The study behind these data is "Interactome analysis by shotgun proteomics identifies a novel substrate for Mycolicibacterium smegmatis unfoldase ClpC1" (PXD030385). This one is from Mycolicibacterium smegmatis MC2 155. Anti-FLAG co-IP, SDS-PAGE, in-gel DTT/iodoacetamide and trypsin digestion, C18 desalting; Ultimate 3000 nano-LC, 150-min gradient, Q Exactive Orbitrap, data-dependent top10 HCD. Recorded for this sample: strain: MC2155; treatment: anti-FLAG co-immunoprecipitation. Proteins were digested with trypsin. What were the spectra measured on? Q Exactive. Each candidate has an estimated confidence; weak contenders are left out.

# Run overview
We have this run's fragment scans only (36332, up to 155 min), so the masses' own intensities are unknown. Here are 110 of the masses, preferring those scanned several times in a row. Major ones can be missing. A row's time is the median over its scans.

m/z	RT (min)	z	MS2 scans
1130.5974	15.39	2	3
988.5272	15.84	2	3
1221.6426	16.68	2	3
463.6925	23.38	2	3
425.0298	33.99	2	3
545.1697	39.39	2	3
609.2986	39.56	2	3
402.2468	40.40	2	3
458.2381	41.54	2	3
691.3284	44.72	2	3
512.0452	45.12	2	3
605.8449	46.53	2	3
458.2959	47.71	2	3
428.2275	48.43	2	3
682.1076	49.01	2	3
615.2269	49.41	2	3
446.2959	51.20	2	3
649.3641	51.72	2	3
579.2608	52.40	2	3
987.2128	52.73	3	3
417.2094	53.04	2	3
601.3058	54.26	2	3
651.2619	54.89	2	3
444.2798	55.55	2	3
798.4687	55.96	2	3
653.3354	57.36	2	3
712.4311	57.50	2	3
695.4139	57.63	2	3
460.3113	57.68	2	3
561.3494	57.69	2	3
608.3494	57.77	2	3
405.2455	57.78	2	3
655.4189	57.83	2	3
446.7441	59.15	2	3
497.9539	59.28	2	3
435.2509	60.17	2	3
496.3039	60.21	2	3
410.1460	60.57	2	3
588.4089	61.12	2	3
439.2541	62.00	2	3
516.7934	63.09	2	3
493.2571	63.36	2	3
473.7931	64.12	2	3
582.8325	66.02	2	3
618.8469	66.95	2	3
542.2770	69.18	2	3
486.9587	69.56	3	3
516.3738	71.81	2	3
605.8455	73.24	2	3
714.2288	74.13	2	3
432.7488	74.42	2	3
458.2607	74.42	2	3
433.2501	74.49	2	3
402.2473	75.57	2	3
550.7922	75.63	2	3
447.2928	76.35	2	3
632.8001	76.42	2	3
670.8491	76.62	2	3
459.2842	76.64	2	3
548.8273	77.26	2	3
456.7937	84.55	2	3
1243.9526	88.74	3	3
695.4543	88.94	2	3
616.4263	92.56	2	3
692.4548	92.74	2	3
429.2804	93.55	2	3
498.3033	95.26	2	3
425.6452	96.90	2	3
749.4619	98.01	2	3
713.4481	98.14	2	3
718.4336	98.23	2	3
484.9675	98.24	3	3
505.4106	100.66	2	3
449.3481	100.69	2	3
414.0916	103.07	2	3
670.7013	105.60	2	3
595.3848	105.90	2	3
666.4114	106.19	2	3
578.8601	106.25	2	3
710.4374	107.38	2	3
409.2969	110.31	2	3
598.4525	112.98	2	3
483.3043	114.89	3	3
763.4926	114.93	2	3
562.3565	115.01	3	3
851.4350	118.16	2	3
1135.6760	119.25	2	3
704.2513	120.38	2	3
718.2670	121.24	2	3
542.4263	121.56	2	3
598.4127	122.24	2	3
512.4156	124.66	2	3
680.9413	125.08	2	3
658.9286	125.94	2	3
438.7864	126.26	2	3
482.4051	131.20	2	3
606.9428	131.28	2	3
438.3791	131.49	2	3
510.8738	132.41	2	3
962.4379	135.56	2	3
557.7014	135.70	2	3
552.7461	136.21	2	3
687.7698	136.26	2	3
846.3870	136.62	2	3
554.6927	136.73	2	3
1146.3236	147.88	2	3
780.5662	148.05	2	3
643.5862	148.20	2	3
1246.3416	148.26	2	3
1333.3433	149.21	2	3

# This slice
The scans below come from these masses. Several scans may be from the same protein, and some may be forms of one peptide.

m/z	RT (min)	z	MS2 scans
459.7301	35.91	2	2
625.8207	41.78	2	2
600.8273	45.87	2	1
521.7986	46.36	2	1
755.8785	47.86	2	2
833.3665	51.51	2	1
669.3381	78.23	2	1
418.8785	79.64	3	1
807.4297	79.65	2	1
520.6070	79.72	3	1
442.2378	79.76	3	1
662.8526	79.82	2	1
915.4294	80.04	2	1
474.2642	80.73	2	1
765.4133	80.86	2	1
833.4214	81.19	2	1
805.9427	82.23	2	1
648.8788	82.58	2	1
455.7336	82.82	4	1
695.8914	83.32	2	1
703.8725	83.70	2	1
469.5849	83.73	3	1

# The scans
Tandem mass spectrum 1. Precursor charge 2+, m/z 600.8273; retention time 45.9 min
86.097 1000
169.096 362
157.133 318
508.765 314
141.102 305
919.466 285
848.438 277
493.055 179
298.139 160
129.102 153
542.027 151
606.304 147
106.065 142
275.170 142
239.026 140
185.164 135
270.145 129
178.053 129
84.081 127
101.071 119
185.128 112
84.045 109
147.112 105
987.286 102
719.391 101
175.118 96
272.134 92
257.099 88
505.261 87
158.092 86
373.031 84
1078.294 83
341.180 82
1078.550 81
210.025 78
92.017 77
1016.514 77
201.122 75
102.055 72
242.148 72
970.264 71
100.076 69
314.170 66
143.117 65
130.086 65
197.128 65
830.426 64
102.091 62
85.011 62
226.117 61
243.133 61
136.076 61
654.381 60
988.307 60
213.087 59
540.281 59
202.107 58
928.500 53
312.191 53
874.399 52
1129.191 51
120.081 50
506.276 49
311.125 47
Candidate peptides:
1. ALPAELTTEGAK, probability 0.99
Source protein: Transcriptional regulatory protein (MSMEI_2478, I7G6T5)
Ions assigned: 84.045: imm(E-H2O), 84.081: imm(K-NH3), 86.097: imm(L/I), 102.055: imm(E), 129.102: y1-H2O+, 130.086: y1-NH3+, 141.102: internal-PA-CO, 147.112: y1+, 157.133: a2+, 169.096: internal-PA, 185.128: b2+, 201.122: y2-NH3+, 243.133: internal-EL, 275.170: y3+, 298.139: internal-PAE, 314.170: internal-AEL, 505.261: y5+, 508.765: y10++, 606.304: y6+, 719.391: y7+, 830.426: y8-H2O+, 848.438: y8+, 919.466: y9+, 1016.514: y10+

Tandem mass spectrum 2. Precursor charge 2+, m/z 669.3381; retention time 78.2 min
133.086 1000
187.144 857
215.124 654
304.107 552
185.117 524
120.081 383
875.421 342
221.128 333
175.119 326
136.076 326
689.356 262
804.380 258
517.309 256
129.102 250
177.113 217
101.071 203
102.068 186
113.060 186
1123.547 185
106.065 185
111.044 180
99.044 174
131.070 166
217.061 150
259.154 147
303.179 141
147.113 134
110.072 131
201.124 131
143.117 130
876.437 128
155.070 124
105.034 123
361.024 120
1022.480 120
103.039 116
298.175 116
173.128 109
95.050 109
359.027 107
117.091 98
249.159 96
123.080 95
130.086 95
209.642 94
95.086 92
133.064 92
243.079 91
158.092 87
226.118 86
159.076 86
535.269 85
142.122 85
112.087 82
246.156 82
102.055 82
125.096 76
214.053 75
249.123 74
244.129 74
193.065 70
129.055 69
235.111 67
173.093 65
Candidate peptides:
1. TITFADGDTIGAR, probability 0.99
Source protein: Response regulator receiver modulated FAD-dependent pyridine nucleotide-disulfide oxidoreductase (MSMEI_1480, I7FGH9)
Ions assigned: 112.087: imm(R-NH3), 120.081: imm(F), 158.092: y1-NH3+, 175.119: y1+, 187.144: a2+, 246.156: y2+, 298.175: b3-H2O+, 303.179: y3+, 517.309: y5+, 689.356: y7+, 804.380: y8+, 875.421: y9+, 1022.480: y10+, 1123.547: y11+

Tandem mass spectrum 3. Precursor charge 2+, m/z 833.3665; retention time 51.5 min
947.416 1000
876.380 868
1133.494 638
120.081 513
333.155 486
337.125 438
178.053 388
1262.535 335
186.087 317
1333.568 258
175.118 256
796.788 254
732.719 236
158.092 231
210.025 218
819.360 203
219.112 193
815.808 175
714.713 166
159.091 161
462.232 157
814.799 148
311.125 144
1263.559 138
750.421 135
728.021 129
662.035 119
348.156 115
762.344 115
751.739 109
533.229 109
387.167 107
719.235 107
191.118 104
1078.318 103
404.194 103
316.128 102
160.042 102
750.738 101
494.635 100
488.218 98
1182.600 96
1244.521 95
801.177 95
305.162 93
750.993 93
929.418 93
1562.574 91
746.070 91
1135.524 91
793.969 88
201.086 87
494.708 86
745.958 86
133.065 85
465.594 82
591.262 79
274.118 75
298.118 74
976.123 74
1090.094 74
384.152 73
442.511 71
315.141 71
Candidate peptides:
1. NAFAEWAGGGNESAER, probability 0.99
Source protein: Ribosomal RNA small subunit methyltransferase A (ksgA, A0R3D9)
Ions assigned: 120.081: imm(F), 158.092: a2+, 159.091: imm(W), 175.118: y1+, 186.087: b2+, 191.118: internal-AF-CO, 201.086: internal-AE, 219.112: internal-AF, 305.162: a3+, 315.141: b3-H2O+, 316.128: b3-NH3+, 333.155: b3+, 348.156: internal-FAE, 387.167: b4-NH3+, 404.194: b4+, 462.232: y4+, 533.229: b5+, 591.262: y5+, 762.344: y7+, 819.360: y8+, 876.380: y9+, 929.418: y10-H2O+, 947.416: y10+, 1133.494: y11+, 1244.521: y12-H2O+, 1262.535: y12+, 1333.568: y13+

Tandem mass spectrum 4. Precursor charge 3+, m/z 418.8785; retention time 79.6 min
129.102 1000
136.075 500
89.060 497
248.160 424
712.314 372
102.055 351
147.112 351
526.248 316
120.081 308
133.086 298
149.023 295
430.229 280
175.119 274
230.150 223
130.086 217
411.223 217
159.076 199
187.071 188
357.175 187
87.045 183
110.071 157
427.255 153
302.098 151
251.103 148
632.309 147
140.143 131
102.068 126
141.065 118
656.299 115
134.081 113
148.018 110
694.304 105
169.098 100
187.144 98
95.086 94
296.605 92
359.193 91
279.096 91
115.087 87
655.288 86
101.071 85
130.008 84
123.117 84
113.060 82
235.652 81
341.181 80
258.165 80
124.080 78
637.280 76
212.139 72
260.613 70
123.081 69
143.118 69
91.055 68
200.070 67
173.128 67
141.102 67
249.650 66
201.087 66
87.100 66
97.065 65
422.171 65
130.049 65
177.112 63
Candidate peptides:
1. TKEALGEDYTK, probability 0.99
Source protein: Ribosomal RNA small subunit methyltransferase A (ksgA, A0R3D9)
Ions assigned: 102.055: imm(E), 129.102: y1-H2O+, 130.086: y1-NH3+, 136.075: imm(Y), 147.112: y1+, 212.139: b2-H2O+, 230.150: b2+, 248.160: y2+, 302.098: internal-GED, 341.181: b3-H2O+, 359.193: b3+, 411.223: y3+, 430.229: b4+, 526.248: y4+, 637.280: y5-H2O+, 655.288: y5+, 694.304: y6-H2O+, 712.314: y6+

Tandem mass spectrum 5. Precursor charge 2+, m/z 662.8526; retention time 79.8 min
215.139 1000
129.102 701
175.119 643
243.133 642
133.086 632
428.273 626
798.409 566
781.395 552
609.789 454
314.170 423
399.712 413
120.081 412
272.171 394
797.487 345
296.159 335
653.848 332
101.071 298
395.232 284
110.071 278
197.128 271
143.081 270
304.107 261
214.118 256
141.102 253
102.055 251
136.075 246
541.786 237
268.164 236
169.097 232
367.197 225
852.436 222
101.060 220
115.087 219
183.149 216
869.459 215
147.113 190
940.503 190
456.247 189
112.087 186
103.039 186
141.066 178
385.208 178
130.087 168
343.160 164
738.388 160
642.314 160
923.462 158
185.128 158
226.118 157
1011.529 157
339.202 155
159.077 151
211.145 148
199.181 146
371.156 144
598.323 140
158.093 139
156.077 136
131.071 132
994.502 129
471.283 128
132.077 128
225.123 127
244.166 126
Candidate peptides:
1. ELAAAAPASDRPR, probability 0.99
Source protein: Small ribosomal subunit protein uS3 (rpsC, A0QSD7)
Ions assigned: 102.055: a1+, 112.087: imm(R-NH3), 115.087: internal-AA-CO, 141.066: internal-AS-H2O, 141.102: internal-AP-CO, 143.081: internal-AA, 158.093: y1-NH3+, 159.077: internal-AS, 169.097: internal-AP, 175.119: y1+, 185.128: internal-LA, 214.118: internal-AAA, 215.139: a2+, 225.123: b2-H2O+, 243.133: b2+, 272.171: y2+, 296.159: b3-H2O+, 314.170: b3+, 367.197: b4-H2O+, 371.156: internal-PASD, 385.208: b4+, 399.712: y7++, 428.273: y3+, 456.247: b5+, 541.786: y11++, 598.323: y12++, 653.848: p-H2O++, 781.395: y7-NH3+, 798.409: y7+, 852.436: y8-NH3+, 869.459: y8+, 923.462: y9-NH3+, 940.503: y9+, 994.502: y10-NH3+, 1011.529: y10+

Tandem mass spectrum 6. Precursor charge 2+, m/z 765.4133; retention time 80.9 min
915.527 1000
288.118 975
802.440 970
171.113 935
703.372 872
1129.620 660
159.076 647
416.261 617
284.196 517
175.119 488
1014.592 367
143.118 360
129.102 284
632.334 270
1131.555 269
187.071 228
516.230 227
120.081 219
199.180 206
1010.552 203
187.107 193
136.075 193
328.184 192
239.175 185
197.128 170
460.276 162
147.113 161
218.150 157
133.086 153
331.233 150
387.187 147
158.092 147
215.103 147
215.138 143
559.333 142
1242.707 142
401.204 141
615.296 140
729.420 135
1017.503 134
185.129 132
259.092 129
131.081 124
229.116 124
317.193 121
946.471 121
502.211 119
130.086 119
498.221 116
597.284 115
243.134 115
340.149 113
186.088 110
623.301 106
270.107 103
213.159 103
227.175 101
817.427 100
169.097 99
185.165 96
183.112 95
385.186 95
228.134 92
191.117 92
Candidate peptides:
1. TGEIDVLVATDVAAR, probability 0.99
Source protein: RNA helicase (rhlE, I7G5C3)
Ions assigned: 131.081: a2+, 143.118: internal-VA-CO, 158.092: y1-NH3+, 159.076: b2+, 171.113: internal-VA, 175.119: y1+, 185.165: internal-VL-CO, 187.071: internal-GE, 187.107: internal-DV-CO, 213.159: internal-VL, 215.103: internal-DV, 215.138: internal-EI-CO, 229.116: internal-ID, 243.134: internal-EI, 270.107: b3-H2O+, 284.196: internal-LVA, 288.118: b3+, 317.193: y3+, 328.184: internal-IDV, 387.187: internal-VATD, 401.204: b4+, 416.261: y4+, 498.221: b5-H2O+, 516.230: b5+, 597.284: b6-H2O+, 615.296: b6+, 632.334: y6+, 703.372: y7+, 802.440: y8+, 915.527: y9+, 1014.592: y10+, 1129.620: y11+, 1242.707: y12+

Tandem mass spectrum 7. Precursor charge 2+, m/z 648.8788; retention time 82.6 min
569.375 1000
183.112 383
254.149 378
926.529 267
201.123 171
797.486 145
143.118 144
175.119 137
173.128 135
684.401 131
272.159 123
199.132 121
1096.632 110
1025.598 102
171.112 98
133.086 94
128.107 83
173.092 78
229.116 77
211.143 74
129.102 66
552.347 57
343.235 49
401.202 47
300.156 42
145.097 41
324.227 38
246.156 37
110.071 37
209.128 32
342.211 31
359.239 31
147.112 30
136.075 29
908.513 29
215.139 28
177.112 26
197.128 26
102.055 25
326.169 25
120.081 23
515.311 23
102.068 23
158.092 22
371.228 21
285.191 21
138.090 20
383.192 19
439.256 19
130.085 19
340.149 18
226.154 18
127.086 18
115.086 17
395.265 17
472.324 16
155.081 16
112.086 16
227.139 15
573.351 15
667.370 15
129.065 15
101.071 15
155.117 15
Candidate peptides:
1. VTAVEIDPLLAR, probability 0.99
Source protein: Ribosomal RNA small subunit methyltransferase A (ksgA, A0R3D9)
Ions assigned: 102.055: imm(E), 112.086: imm(R-NH3), 143.118: internal-AV-CO, 145.097: internal-TA-CO, 155.081: internal-TA-H2O, 158.092: y1-NH3+, 171.112: internal-AV, 173.092: internal-TA, 173.128: a2+, 175.119: y1+, 183.112: b2-H2O+, 201.123: b2+, 211.143: internal-PL, 229.116: internal-VE, 246.156: y2+, 254.149: b3-H2O+, 272.159: b3+, 300.156: internal-AVE, 324.227: internal-PLL, 326.169: internal-IDP, 342.211: y3-NH3+, 343.235: a4+, 359.239: y3+, 371.228: b4+, 395.265: internal-PLLA, 401.202: internal-TAVE, 439.256: internal-IDPL, 472.324: y4+, 552.347: y5-NH3+, 569.375: y5+, 667.370: y6-NH3+, 684.401: y6+, 797.486: y7+, 908.513: y8-H2O+, 926.529: y8+, 1025.598: y9+, 1096.632: y10+

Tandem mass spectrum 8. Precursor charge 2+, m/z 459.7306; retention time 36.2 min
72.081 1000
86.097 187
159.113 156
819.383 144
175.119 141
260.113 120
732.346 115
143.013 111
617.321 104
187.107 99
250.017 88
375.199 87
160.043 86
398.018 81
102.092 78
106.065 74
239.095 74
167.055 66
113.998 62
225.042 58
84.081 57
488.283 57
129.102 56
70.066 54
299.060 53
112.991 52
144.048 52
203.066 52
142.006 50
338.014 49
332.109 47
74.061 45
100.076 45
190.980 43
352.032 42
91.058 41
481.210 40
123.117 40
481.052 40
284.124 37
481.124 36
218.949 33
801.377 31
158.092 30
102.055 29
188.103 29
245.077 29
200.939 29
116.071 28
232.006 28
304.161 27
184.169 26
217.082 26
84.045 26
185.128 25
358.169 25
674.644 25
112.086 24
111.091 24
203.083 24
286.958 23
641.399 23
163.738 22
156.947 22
Candidate peptides:
1. VSDELAER, probability 0.99
Source protein: RNA helicase (rhlE, I7G5C3)
Ions assigned: 72.081: imm(V), 84.045: imm(E-H2O), 86.097: imm(L/I), 102.055: imm(E), 112.086: imm(R-NH3), 158.092: y1-NH3+, 159.113: a2+, 175.119: y1+, 185.128: internal-LA, 187.107: b2+, 203.066: internal-SD, 217.082: internal-DE-CO, 245.077: internal-DE, 284.124: b3-H2O+, 304.161: y2+, 332.109: internal-SDE, 358.169: y3-NH3+, 375.199: y3+, 488.283: y4+, 617.321: y5+, 732.346: y6+, 801.377: y7-H2O+, 819.383: y7+

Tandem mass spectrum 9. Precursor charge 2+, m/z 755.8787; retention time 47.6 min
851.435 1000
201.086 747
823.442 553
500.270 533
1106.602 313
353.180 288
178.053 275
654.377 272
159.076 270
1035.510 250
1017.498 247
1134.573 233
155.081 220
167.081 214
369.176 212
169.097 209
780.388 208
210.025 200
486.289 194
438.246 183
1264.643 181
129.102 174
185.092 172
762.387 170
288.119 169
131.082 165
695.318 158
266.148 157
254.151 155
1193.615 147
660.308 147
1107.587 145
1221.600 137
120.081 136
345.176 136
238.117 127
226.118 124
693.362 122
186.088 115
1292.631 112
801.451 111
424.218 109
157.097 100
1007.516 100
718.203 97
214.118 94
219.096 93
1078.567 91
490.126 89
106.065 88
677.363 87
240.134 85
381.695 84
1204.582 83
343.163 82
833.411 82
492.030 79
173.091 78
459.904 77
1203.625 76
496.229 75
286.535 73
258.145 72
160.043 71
Candidate peptides:
1. [Gln->pyro-Glu]-QVARPSASAPSVSAEA, probability 0.99
Source protein: Ribosomal RNA small subunit methyltransferase A (ksgA, A0R3D9)
Ions assigned: 201.086: y2-H2O+, 219.096: y2+, 254.151: a3+, 345.176: internal-SVSA, 381.695: b8-H2O++, 438.246: b4+, 660.308: y7+, 693.362: b7+, 762.387: b8-H2O+, 780.388: b8+, 833.411: b9-H2O+, 851.435: b9+, 1007.516: a11+, 1017.498: b11-H2O+, 1035.510: b11+, 1134.573: b12+, 1193.615: a13+, 1203.625: b13-H2O+, 1204.582: b13-NH3+, 1221.600: b13+, 1264.643: a14+, 1292.631: b14+

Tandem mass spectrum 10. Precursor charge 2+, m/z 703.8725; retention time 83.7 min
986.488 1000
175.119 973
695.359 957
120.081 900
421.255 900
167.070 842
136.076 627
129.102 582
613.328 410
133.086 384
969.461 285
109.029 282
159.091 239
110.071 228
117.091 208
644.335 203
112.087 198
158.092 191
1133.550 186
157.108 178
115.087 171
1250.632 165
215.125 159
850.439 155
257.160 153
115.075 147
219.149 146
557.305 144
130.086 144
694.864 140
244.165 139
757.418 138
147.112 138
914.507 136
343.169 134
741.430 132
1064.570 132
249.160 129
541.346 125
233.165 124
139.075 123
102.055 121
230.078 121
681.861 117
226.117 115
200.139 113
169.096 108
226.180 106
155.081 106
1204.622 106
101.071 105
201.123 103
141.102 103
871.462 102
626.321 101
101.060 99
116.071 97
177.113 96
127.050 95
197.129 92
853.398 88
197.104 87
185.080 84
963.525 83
Candidate peptides:
1. RGETLSINDFVR, probability 0.99
Source protein: Ribosomal RNA small subunit methyltransferase A (ksgA, A0R3D9)
Ions assigned: 102.055: imm(E), 112.087: imm(R-NH3), 120.081: imm(F), 157.108: y1-H2O+, 158.092: y1-NH3+, 175.119: y1+, 197.104: b2-NH3+, 201.123: internal-LS, 230.078: internal-ND, 257.160: y2-NH3+, 343.169: b3+, 421.255: y3+, 557.305: b5+, 626.321: b6-H2O+, 644.335: b6+, 694.864: p-H2O++, 695.359: p-NH3++, 757.418: b7+, 850.439: y7+, 871.462: b8+, 963.525: y8+, 969.461: b9-NH3+, 986.488: b9+, 1064.570: y9+, 1133.550: b10+, 1250.632: y11+

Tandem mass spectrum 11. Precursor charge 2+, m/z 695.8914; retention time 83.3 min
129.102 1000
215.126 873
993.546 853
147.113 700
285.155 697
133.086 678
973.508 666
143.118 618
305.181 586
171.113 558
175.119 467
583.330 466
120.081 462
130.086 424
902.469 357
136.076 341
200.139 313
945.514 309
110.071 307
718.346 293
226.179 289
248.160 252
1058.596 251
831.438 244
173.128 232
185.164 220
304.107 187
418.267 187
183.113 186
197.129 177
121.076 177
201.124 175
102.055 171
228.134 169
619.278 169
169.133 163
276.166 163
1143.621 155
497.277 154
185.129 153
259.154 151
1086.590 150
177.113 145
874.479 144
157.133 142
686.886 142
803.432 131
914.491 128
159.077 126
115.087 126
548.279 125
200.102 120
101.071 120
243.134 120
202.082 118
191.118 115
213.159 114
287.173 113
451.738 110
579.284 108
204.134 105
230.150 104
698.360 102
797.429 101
Candidate peptides:
1. AFRDEVIAAIGTK, probability 0.99
Source protein: Putative thiosulfate sulfurtransferase (MSMEG_5789, A0R4C9)
Ions assigned: 102.055: imm(E), 120.081: imm(F), 129.102: y1-H2O+, 130.086: y1-NH3+, 147.113: y1+, 191.118: a2+, 230.150: y2-H2O+, 248.160: y2+, 287.173: y3-H2O+, 305.181: y3+, 418.267: y4+, 451.738: b8++, 619.278: b5+, 686.886: p-H2O++, 718.346: b6+, 831.438: b7+, 874.479: a8+, 902.469: b8+, 945.514: a9+, 973.508: b9+, 1058.596: a10+, 1086.590: b10+, 1143.621: b11+

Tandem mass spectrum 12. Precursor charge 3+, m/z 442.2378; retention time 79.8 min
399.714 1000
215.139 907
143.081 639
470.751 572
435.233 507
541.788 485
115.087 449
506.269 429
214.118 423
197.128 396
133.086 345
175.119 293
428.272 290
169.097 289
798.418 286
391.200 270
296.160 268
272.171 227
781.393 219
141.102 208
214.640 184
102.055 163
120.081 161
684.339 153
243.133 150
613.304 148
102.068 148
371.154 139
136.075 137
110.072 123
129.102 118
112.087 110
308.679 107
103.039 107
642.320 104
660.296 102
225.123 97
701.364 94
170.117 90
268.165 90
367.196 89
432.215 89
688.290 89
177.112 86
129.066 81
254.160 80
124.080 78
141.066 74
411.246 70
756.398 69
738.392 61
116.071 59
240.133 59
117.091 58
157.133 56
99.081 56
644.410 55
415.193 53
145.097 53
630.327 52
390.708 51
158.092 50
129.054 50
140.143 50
The same neutral mass as scan 5, at another charge and at about the same time. Shared peaks include scan 5's b2+, y1+, y2+, y3+, y7+, y7++ and y11++.
Candidate peptides:
1. ELAAAAPASDRPR, probability 0.99
Source protein: Small ribosomal subunit protein uS3 (rpsC, A0QSD7)
Ions assigned: 102.055: a1+, 112.087: imm(R-NH3), 115.087: internal-AA-CO, 141.102: internal-AP-CO, 143.081: internal-AA, 158.092: y1-NH3+, 169.097: internal-AP, 175.119: y1+, 214.118: internal-AAA, 214.640: y3++, 215.139: a2+, 225.123: b2-H2O+, 240.133: internal-AAP, 243.133: b2+, 254.160: y2-H2O+, 272.171: y2+, 296.160: b3-H2O+, 367.196: b4-H2O+, 371.154: internal-PASD, 390.708: y7-H2O++, 391.200: y7-NH3++, 399.714: y7++, 411.246: y3-NH3+, 428.272: y3+, 435.233: y8++, 470.751: y9++, 506.269: y10++, 541.788: y11++, 613.304: y5-NH3+, 630.327: y5+, 684.339: y6-NH3+, 701.364: y6+, 781.393: y7-NH3+, 798.418: y7+

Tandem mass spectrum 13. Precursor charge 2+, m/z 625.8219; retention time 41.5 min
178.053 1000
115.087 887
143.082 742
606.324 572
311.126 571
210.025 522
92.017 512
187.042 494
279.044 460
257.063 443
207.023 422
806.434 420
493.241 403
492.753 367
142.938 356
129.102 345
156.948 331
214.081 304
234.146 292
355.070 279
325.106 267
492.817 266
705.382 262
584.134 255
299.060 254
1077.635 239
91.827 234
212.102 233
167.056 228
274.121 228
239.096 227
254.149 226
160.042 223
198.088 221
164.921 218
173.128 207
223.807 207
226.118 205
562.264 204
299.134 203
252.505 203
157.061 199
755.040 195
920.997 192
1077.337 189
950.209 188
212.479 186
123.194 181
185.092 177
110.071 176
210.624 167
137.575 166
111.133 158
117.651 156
Candidate peptides:
1. AASSGATVLC[Carbamidomethyl]VSK, probability 0.85
2. something else, probability 0.15
Source protein: Thiol peroxidase (tpx, A0QXZ5)
Ions assigned: 115.087: a2+, 129.102: y1-H2O+, 143.082: b2+, 212.102: b3-H2O+, 234.146: y2+, 299.134: b4-H2O+, 493.241: y4+, 606.324: y5+, 705.382: y6+, 806.434: y7+

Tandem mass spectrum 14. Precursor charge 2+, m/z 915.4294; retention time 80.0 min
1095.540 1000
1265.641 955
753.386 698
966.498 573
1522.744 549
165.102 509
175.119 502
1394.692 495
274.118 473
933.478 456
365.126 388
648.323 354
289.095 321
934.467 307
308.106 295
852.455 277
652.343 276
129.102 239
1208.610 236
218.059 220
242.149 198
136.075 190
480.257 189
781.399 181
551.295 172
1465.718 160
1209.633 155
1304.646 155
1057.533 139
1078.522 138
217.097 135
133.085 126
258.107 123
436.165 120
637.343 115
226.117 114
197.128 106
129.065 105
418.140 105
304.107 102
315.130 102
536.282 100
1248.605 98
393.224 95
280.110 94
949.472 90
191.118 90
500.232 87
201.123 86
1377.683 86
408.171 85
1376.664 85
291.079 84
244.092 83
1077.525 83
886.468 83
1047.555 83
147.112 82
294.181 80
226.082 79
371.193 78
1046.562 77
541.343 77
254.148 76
Candidate peptides:
1. FC[Carbamidomethyl]GAEGIENVTTASAFR, probability 0.99
Source protein: Thiol peroxidase (tpx, A0QXZ5)
Ions assigned: 129.065: internal-GA, 175.119: y1+, 201.123: internal-VT, 218.059: internal-C[Carbamidomethyl]G, 226.082: internal-EN-H2O, 244.092: internal-EN, 258.107: internal-GAE, 280.110: a2+, 289.095: internal-C[Carbamidomethyl]GA, 308.106: b2+, 315.130: internal-GAEG, 365.126: b3+, 371.193: internal-AEGI, 393.224: y3+, 408.171: a4+, 418.140: internal-C[Carbamidomethyl]GAE, 436.165: b4+, 480.257: y4+, 551.295: y5+, 652.343: y6+, 753.386: y7+, 852.455: y8+, 949.472: y9-NH3+, 966.498: y9+, 1077.525: y10-H2O+, 1078.522: y10-NH3+, 1095.540: y10+, 1208.610: y11+, 1248.605: y12-NH3+, 1265.641: y12+, 1376.664: y13-H2O+, 1377.683: y13-NH3+, 1394.692: y13+, 1465.718: y14+, 1522.744: y15+

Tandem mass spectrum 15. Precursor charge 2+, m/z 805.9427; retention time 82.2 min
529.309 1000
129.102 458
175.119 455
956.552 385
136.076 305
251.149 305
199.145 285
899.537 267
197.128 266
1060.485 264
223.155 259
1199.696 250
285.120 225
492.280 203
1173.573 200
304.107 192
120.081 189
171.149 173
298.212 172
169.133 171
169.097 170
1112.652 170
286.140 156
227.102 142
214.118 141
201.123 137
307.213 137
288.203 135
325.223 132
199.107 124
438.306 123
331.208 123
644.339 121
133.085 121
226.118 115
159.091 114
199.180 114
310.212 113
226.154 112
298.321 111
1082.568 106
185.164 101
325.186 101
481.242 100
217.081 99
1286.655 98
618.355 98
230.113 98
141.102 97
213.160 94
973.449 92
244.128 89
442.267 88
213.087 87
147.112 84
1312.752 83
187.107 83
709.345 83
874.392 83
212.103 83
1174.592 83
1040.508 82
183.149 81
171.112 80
Candidate peptides:
1. KPVILSVDDDPAVSR, probability 0.99
Source protein: Response regulator receiver modulated FAD-dependent pyridine nucleotide-disulfide oxidoreductase (MSMEI_1480, I7FGH9)
Ions assigned: 175.119: y1+, 226.154: b2+, 307.213: b3-H2O+, 310.212: internal-PVI, 325.223: b3+, 438.306: b4+, 529.309: y5+, 644.339: y6+, 874.392: y8+, 973.449: y9+, 1060.485: y10+, 1082.568: b10+, 1173.573: y11+, 1286.655: y12+

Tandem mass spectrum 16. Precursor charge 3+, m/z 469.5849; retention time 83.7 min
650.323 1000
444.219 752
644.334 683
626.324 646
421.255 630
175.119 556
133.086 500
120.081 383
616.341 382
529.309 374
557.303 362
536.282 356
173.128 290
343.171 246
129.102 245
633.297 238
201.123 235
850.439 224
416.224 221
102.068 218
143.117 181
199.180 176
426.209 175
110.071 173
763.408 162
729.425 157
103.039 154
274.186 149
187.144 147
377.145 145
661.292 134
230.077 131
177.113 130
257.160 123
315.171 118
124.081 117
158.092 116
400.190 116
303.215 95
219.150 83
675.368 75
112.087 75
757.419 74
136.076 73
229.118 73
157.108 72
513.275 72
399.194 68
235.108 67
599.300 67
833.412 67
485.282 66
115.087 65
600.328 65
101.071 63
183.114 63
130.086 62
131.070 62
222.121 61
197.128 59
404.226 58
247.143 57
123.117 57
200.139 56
Same neutral mass as scan 10, in a different charge state and at about the same time. The peaks in common include that scan's b3+, b5+, b6+, b7+, y1+, y3+ and y7+.
Candidate peptides:
1. RGETLSINDFVR, probability 0.99
Source protein: Ribosomal RNA small subunit methyltransferase A (ksgA, A0R3D9)
Ions assigned: 112.087: imm(R-NH3), 120.081: imm(F), 157.108: y1-H2O+, 158.092: y1-NH3+, 173.128: internal-LS-CO, 175.119: y1+, 183.114: internal-LS-H2O, 201.123: internal-LS, 219.150: internal-FV-CO, 230.077: internal-ND, 247.143: internal-FV, 257.160: y2-NH3+, 274.186: y2+, 343.171: b3+, 377.145: internal-NDF, 404.226: y3-NH3+, 416.224: a4+, 421.255: y3+, 426.209: b4-H2O+, 444.219: b4+, 529.309: a5+, 536.282: y4+, 557.303: b5+, 616.341: a6+, 626.324: b6-H2O+, 633.297: y5-NH3+, 644.334: b6+, 650.323: y5+, 729.425: a7+, 757.419: b7+, 763.408: y6+, 833.412: y7-NH3+, 850.439: y7+

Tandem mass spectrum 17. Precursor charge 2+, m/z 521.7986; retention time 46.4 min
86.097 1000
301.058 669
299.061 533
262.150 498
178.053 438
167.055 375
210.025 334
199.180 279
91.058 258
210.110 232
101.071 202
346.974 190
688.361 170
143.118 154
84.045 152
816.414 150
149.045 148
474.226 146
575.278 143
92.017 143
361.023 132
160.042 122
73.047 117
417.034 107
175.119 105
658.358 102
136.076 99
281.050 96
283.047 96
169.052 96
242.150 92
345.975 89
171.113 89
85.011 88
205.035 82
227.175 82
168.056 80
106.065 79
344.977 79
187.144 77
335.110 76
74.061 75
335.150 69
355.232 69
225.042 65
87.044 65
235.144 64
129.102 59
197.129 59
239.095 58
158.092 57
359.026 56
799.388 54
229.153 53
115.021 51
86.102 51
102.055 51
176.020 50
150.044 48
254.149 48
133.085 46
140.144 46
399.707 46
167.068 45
Candidate peptides:
1. ILQLTPDSR, probability 0.99
Source protein: RNA helicase (rhlE, I7G5C3)
Ions assigned: 74.061: imm(T), 84.045: imm(Q-NH3), 86.097: imm(L/I), 101.071: imm(Q), 158.092: y1-NH3+, 175.119: y1+, 199.180: a2+, 227.175: b2+, 262.150: y2+, 355.232: b3+, 399.707: y7-H2O++, 474.226: y4+, 575.278: y5+, 688.361: y6+, 799.388: y7-NH3+, 816.414: y7+

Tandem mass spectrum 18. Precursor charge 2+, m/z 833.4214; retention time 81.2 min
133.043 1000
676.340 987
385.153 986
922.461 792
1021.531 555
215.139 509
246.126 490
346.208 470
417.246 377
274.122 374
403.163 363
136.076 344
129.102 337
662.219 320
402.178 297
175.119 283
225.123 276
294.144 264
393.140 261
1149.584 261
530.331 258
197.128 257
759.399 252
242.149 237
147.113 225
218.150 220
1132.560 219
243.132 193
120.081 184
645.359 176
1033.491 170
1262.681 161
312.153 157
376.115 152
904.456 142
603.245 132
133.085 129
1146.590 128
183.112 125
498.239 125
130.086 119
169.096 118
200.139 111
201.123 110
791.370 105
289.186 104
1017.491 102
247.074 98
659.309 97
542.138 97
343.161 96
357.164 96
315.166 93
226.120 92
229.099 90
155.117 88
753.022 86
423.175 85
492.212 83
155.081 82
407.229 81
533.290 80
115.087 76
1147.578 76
Candidate peptides:
1. ELC[Carbamidomethyl]LQVYNDLAGAAK selected as M+1, probability 0.99
Source protein: RNA helicase (rhlE, I7G5C3)
Ions assigned: 129.102: y1-H2O+, 130.086: y1-NH3+, 133.043: imm(C(cam)), 136.076: imm(Y), 147.113: y1+, 200.139: y2-H2O+, 201.123: y2-NH3+, 215.139: a2+, 218.150: y2+, 225.123: b2-H2O+, 242.149: internal-LQ, 243.132: b2+, 246.126: internal-LC[Carbamidomethyl]-CO, 274.122: internal-LC[Carbamidomethyl], 289.186: y3+, 343.161: internal-NDL, 346.208: y4+, 385.153: b3-H2O+, 393.140: internal-YND, 402.178: internal-C[Carbamidomethyl]LQ, 403.163: b3+, 417.246: y5+, 492.212: internal-VYND, 498.239: b4-H2O+, 530.331: y6+, 645.359: y7+, 759.399: y8+, 904.456: y9-H2O+, 922.461: y9+, 1021.531: y10+, 1132.560: y11-NH3+, 1149.584: y11+, 1262.681: y12+

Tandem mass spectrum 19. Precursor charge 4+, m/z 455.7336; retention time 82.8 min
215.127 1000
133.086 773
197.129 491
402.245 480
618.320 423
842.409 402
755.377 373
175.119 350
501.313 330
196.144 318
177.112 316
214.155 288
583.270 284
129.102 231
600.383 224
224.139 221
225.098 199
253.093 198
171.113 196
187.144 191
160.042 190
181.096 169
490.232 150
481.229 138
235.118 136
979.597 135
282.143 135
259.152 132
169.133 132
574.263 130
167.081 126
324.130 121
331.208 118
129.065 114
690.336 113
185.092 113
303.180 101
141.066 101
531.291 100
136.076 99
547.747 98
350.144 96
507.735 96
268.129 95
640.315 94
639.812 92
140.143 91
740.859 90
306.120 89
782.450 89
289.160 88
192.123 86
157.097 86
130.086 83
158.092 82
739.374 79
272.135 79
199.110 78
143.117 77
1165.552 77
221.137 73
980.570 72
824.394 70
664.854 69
Candidate peptides:
1. QLPTTIADHSHSEINR selected as M+1, probability 0.99
Source protein: Ribosomal RNA small subunit methyltransferase A (ksgA, A0R3D9)
Ions assigned: 158.092: y1-NH3+, 175.119: y1+, 214.155: a2+, 224.139: b2-H2O+, 272.135: y2-NH3+, 289.160: y2+, 324.130: internal-ADH, 402.245: y3+, 481.229: y8-H2O++, 531.291: y4+, 547.747: y9++, 574.263: y10-H2O++, 583.270: y10++, 618.320: y5+, 639.812: y11++, 640.315: y11++ isotope, 690.336: y12++, 740.859: y13++, 755.377: y6+, 824.394: y7-H2O+, 842.409: y7+

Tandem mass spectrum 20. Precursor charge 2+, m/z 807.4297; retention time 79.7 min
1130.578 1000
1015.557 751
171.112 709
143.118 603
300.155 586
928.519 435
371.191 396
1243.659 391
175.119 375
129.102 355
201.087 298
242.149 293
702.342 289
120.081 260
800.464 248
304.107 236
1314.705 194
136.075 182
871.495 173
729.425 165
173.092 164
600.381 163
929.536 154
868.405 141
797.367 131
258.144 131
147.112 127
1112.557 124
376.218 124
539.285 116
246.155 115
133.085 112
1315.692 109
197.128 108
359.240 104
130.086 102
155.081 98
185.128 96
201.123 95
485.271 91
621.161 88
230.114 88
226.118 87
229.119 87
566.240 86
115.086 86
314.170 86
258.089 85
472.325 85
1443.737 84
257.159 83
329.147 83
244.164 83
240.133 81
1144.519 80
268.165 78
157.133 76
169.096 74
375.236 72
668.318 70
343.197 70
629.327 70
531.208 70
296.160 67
Candidate peptides:
1. AVEAIDSGAAEQLLAR, probability 0.99
Source protein: Anthranilate phosphoribosyltransferase (trpD, A0R048)
Ions assigned: 143.118: a2+, 157.133: internal-AI-CO, 171.112: b2+, 173.092: internal-EA-CO, 175.119: y1+, 185.128: internal-AI, 201.087: internal-EA, 201.123: internal-VE-CO, 229.119: internal-VE, 242.149: internal-QL, 246.155: y2+, 296.160: internal-EAI-H2O, 300.155: b3+, 314.170: internal-EAI, 329.147: internal-AEQ, 343.197: a4+, 359.240: y3+, 371.191: b4+, 472.325: y4+, 600.381: y5+, 668.318: b7-H2O+, 729.425: y6+, 800.464: y7+, 871.495: y8+, 928.519: y9+, 1015.557: y10+, 1112.557: y11-H2O+, 1130.578: y11+, 1243.659: y12+, 1314.705: y13+, 1443.737: y14+

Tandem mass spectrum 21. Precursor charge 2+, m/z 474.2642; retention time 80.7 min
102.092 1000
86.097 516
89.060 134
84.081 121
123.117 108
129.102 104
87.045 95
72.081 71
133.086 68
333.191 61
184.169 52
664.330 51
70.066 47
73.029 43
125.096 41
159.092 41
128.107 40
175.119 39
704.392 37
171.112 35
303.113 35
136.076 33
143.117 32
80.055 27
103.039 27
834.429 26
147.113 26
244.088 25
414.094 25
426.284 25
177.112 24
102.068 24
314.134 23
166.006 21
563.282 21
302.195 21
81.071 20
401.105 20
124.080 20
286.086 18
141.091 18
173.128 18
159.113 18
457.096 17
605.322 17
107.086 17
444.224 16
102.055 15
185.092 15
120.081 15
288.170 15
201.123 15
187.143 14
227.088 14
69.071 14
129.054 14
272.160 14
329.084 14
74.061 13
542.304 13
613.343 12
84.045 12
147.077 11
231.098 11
Candidate peptides:
1. LGITTEWK, probability 0.99
Source protein: Small ribosomal subunit protein uS3 (rpsC, A0QSD7)
Ions assigned: 74.061: imm(T), 84.045: imm(E-H2O), 84.081: imm(K-NH3), 86.097: imm(L/I), 102.055: imm(E), 129.102: y1-H2O+, 143.117: a2+, 147.113: y1+, 159.092: imm(W), 171.112: b2+, 272.160: internal-GIT, 333.191: y2+, 444.224: y3-H2O+, 563.282: y4+, 664.330: y5+, 834.429: y7+

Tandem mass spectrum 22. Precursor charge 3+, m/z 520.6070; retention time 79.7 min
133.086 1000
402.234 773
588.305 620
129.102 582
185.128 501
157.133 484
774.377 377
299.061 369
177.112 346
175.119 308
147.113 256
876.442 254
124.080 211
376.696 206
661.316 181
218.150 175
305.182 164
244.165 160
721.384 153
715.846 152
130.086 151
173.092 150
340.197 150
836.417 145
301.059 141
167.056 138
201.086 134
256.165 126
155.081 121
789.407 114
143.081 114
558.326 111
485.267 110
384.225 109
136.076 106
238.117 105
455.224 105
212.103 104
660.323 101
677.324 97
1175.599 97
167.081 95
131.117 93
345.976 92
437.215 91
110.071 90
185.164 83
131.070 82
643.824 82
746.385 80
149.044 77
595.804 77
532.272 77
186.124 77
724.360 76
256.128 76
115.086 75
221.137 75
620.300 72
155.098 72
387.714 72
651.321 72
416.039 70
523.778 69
Candidate peptides:
1. LAAEPGGKDYGVPSAK, probability 0.99
Source protein: Ribosomal RNA small subunit methyltransferase A (ksgA, A0R3D9)
Ions assigned: 129.102: y1-H2O+, 130.086: y1-NH3+, 136.076: imm(Y), 147.113: y1+, 157.133: a2+, 185.128: b2+, 212.103: internal-PGG, 218.150: y2+, 238.117: internal-PSA-H2O, 256.128: internal-PSA, 256.165: b3+, 305.182: y3+, 340.197: internal-PGGK, 384.225: y4-H2O+, 402.234: y4+, 455.224: internal-PGGKD, 558.326: y6+, 588.305: y12++, 643.824: y13-H2O++, 721.384: y7+, 836.417: y8+, 1175.599: y12+

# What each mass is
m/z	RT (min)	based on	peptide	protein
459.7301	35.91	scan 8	VSDELAER	rhlE
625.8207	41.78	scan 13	AASSGATVLC[Carbamidomethyl]VSK	tpx
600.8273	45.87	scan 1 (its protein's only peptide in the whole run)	ALPAELTTEGAK	Transcriptional regulatory protein (I7G6T5) (rests on one peptide)
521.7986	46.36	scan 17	ILQLTPDSR	rhlE
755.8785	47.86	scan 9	[Gln->pyro-Glu]-QVARPSASAPSVSAEA	ksgA
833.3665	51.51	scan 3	NAFAEWAGGGNESAER	ksgA
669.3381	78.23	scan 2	TITFADGDTIGAR	Response regulator receiver modulated FAD-dependent pyridine nucleotide-disulfide oxidoreductase (I7FGH9)
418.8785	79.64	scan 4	TKEALGEDYTK	ksgA
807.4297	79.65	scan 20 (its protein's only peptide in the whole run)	AVEAIDSGAAEQLLAR	trpD (rests on one peptide)
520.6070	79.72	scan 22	LAAEPGGKDYGVPSAK	ksgA
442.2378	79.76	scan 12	ELAAAAPASDRPR	rpsC
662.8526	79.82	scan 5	ELAAAAPASDRPR	rpsC
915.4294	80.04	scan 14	FC[Carbamidomethyl]GAEGIENVTTASAFR	tpx
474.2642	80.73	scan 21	LGITTEWK	rpsC
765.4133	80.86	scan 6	TGEIDVLVATDVAAR	rhlE
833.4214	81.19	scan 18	ELC[Carbamidomethyl]LQVYNDLAGAAK selected as M+1	rhlE
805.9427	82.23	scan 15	KPVILSVDDDPAVSR	Response regulator receiver modulated FAD-dependent pyridine nucleotide-disulfide oxidoreductase (I7FGH9)
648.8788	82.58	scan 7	VTAVEIDPLLAR	ksgA
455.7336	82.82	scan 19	QLPTTIADHSHSEINR selected as M+1	ksgA
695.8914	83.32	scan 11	AFRDEVIAAIGTK	MSMEG_5789
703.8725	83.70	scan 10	RGETLSINDFVR	ksgA
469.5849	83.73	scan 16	RGETLSINDFVR	ksgA

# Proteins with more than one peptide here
- Scans 2 and 15: 2 peptides of Response regulator receiver modulated FAD-dependent pyridine nucleotide-disulfide oxidoreductase (MSMEI_1480, I7FGH9). These scans cover residues 10-24 and 324-336 of its 563 residues.
- Scans 3, 4, 7, 9, 10, 16, 19 and 22: 7 peptides of Ribosomal RNA small subunit methyltransferase A (ksgA, A0R3D9). These scans cover residues 60-87, 148-163, 229-244, 255-266 and 271-297 of its 297 residues.
- Scans 5, 12 and 21: 2 peptides of Small ribosomal subunit protein uS3 (rpsC, A0QSD7). These scans cover residues 12-19 and 213-225 of its 275 residues.
- Scans 6, 8, 17 and 18: 4 peptides of RNA helicase (rhlE, I7G5C3). These scans cover residues 102-116, 195-203, 285-292 and 317-331 of its 514 residues.
- Scans 13 and 14: 2 peptides of Thiol peroxidase (tpx, A0QXZ5). These scans cover residues 71-83 and 92-108 of its 164 residues.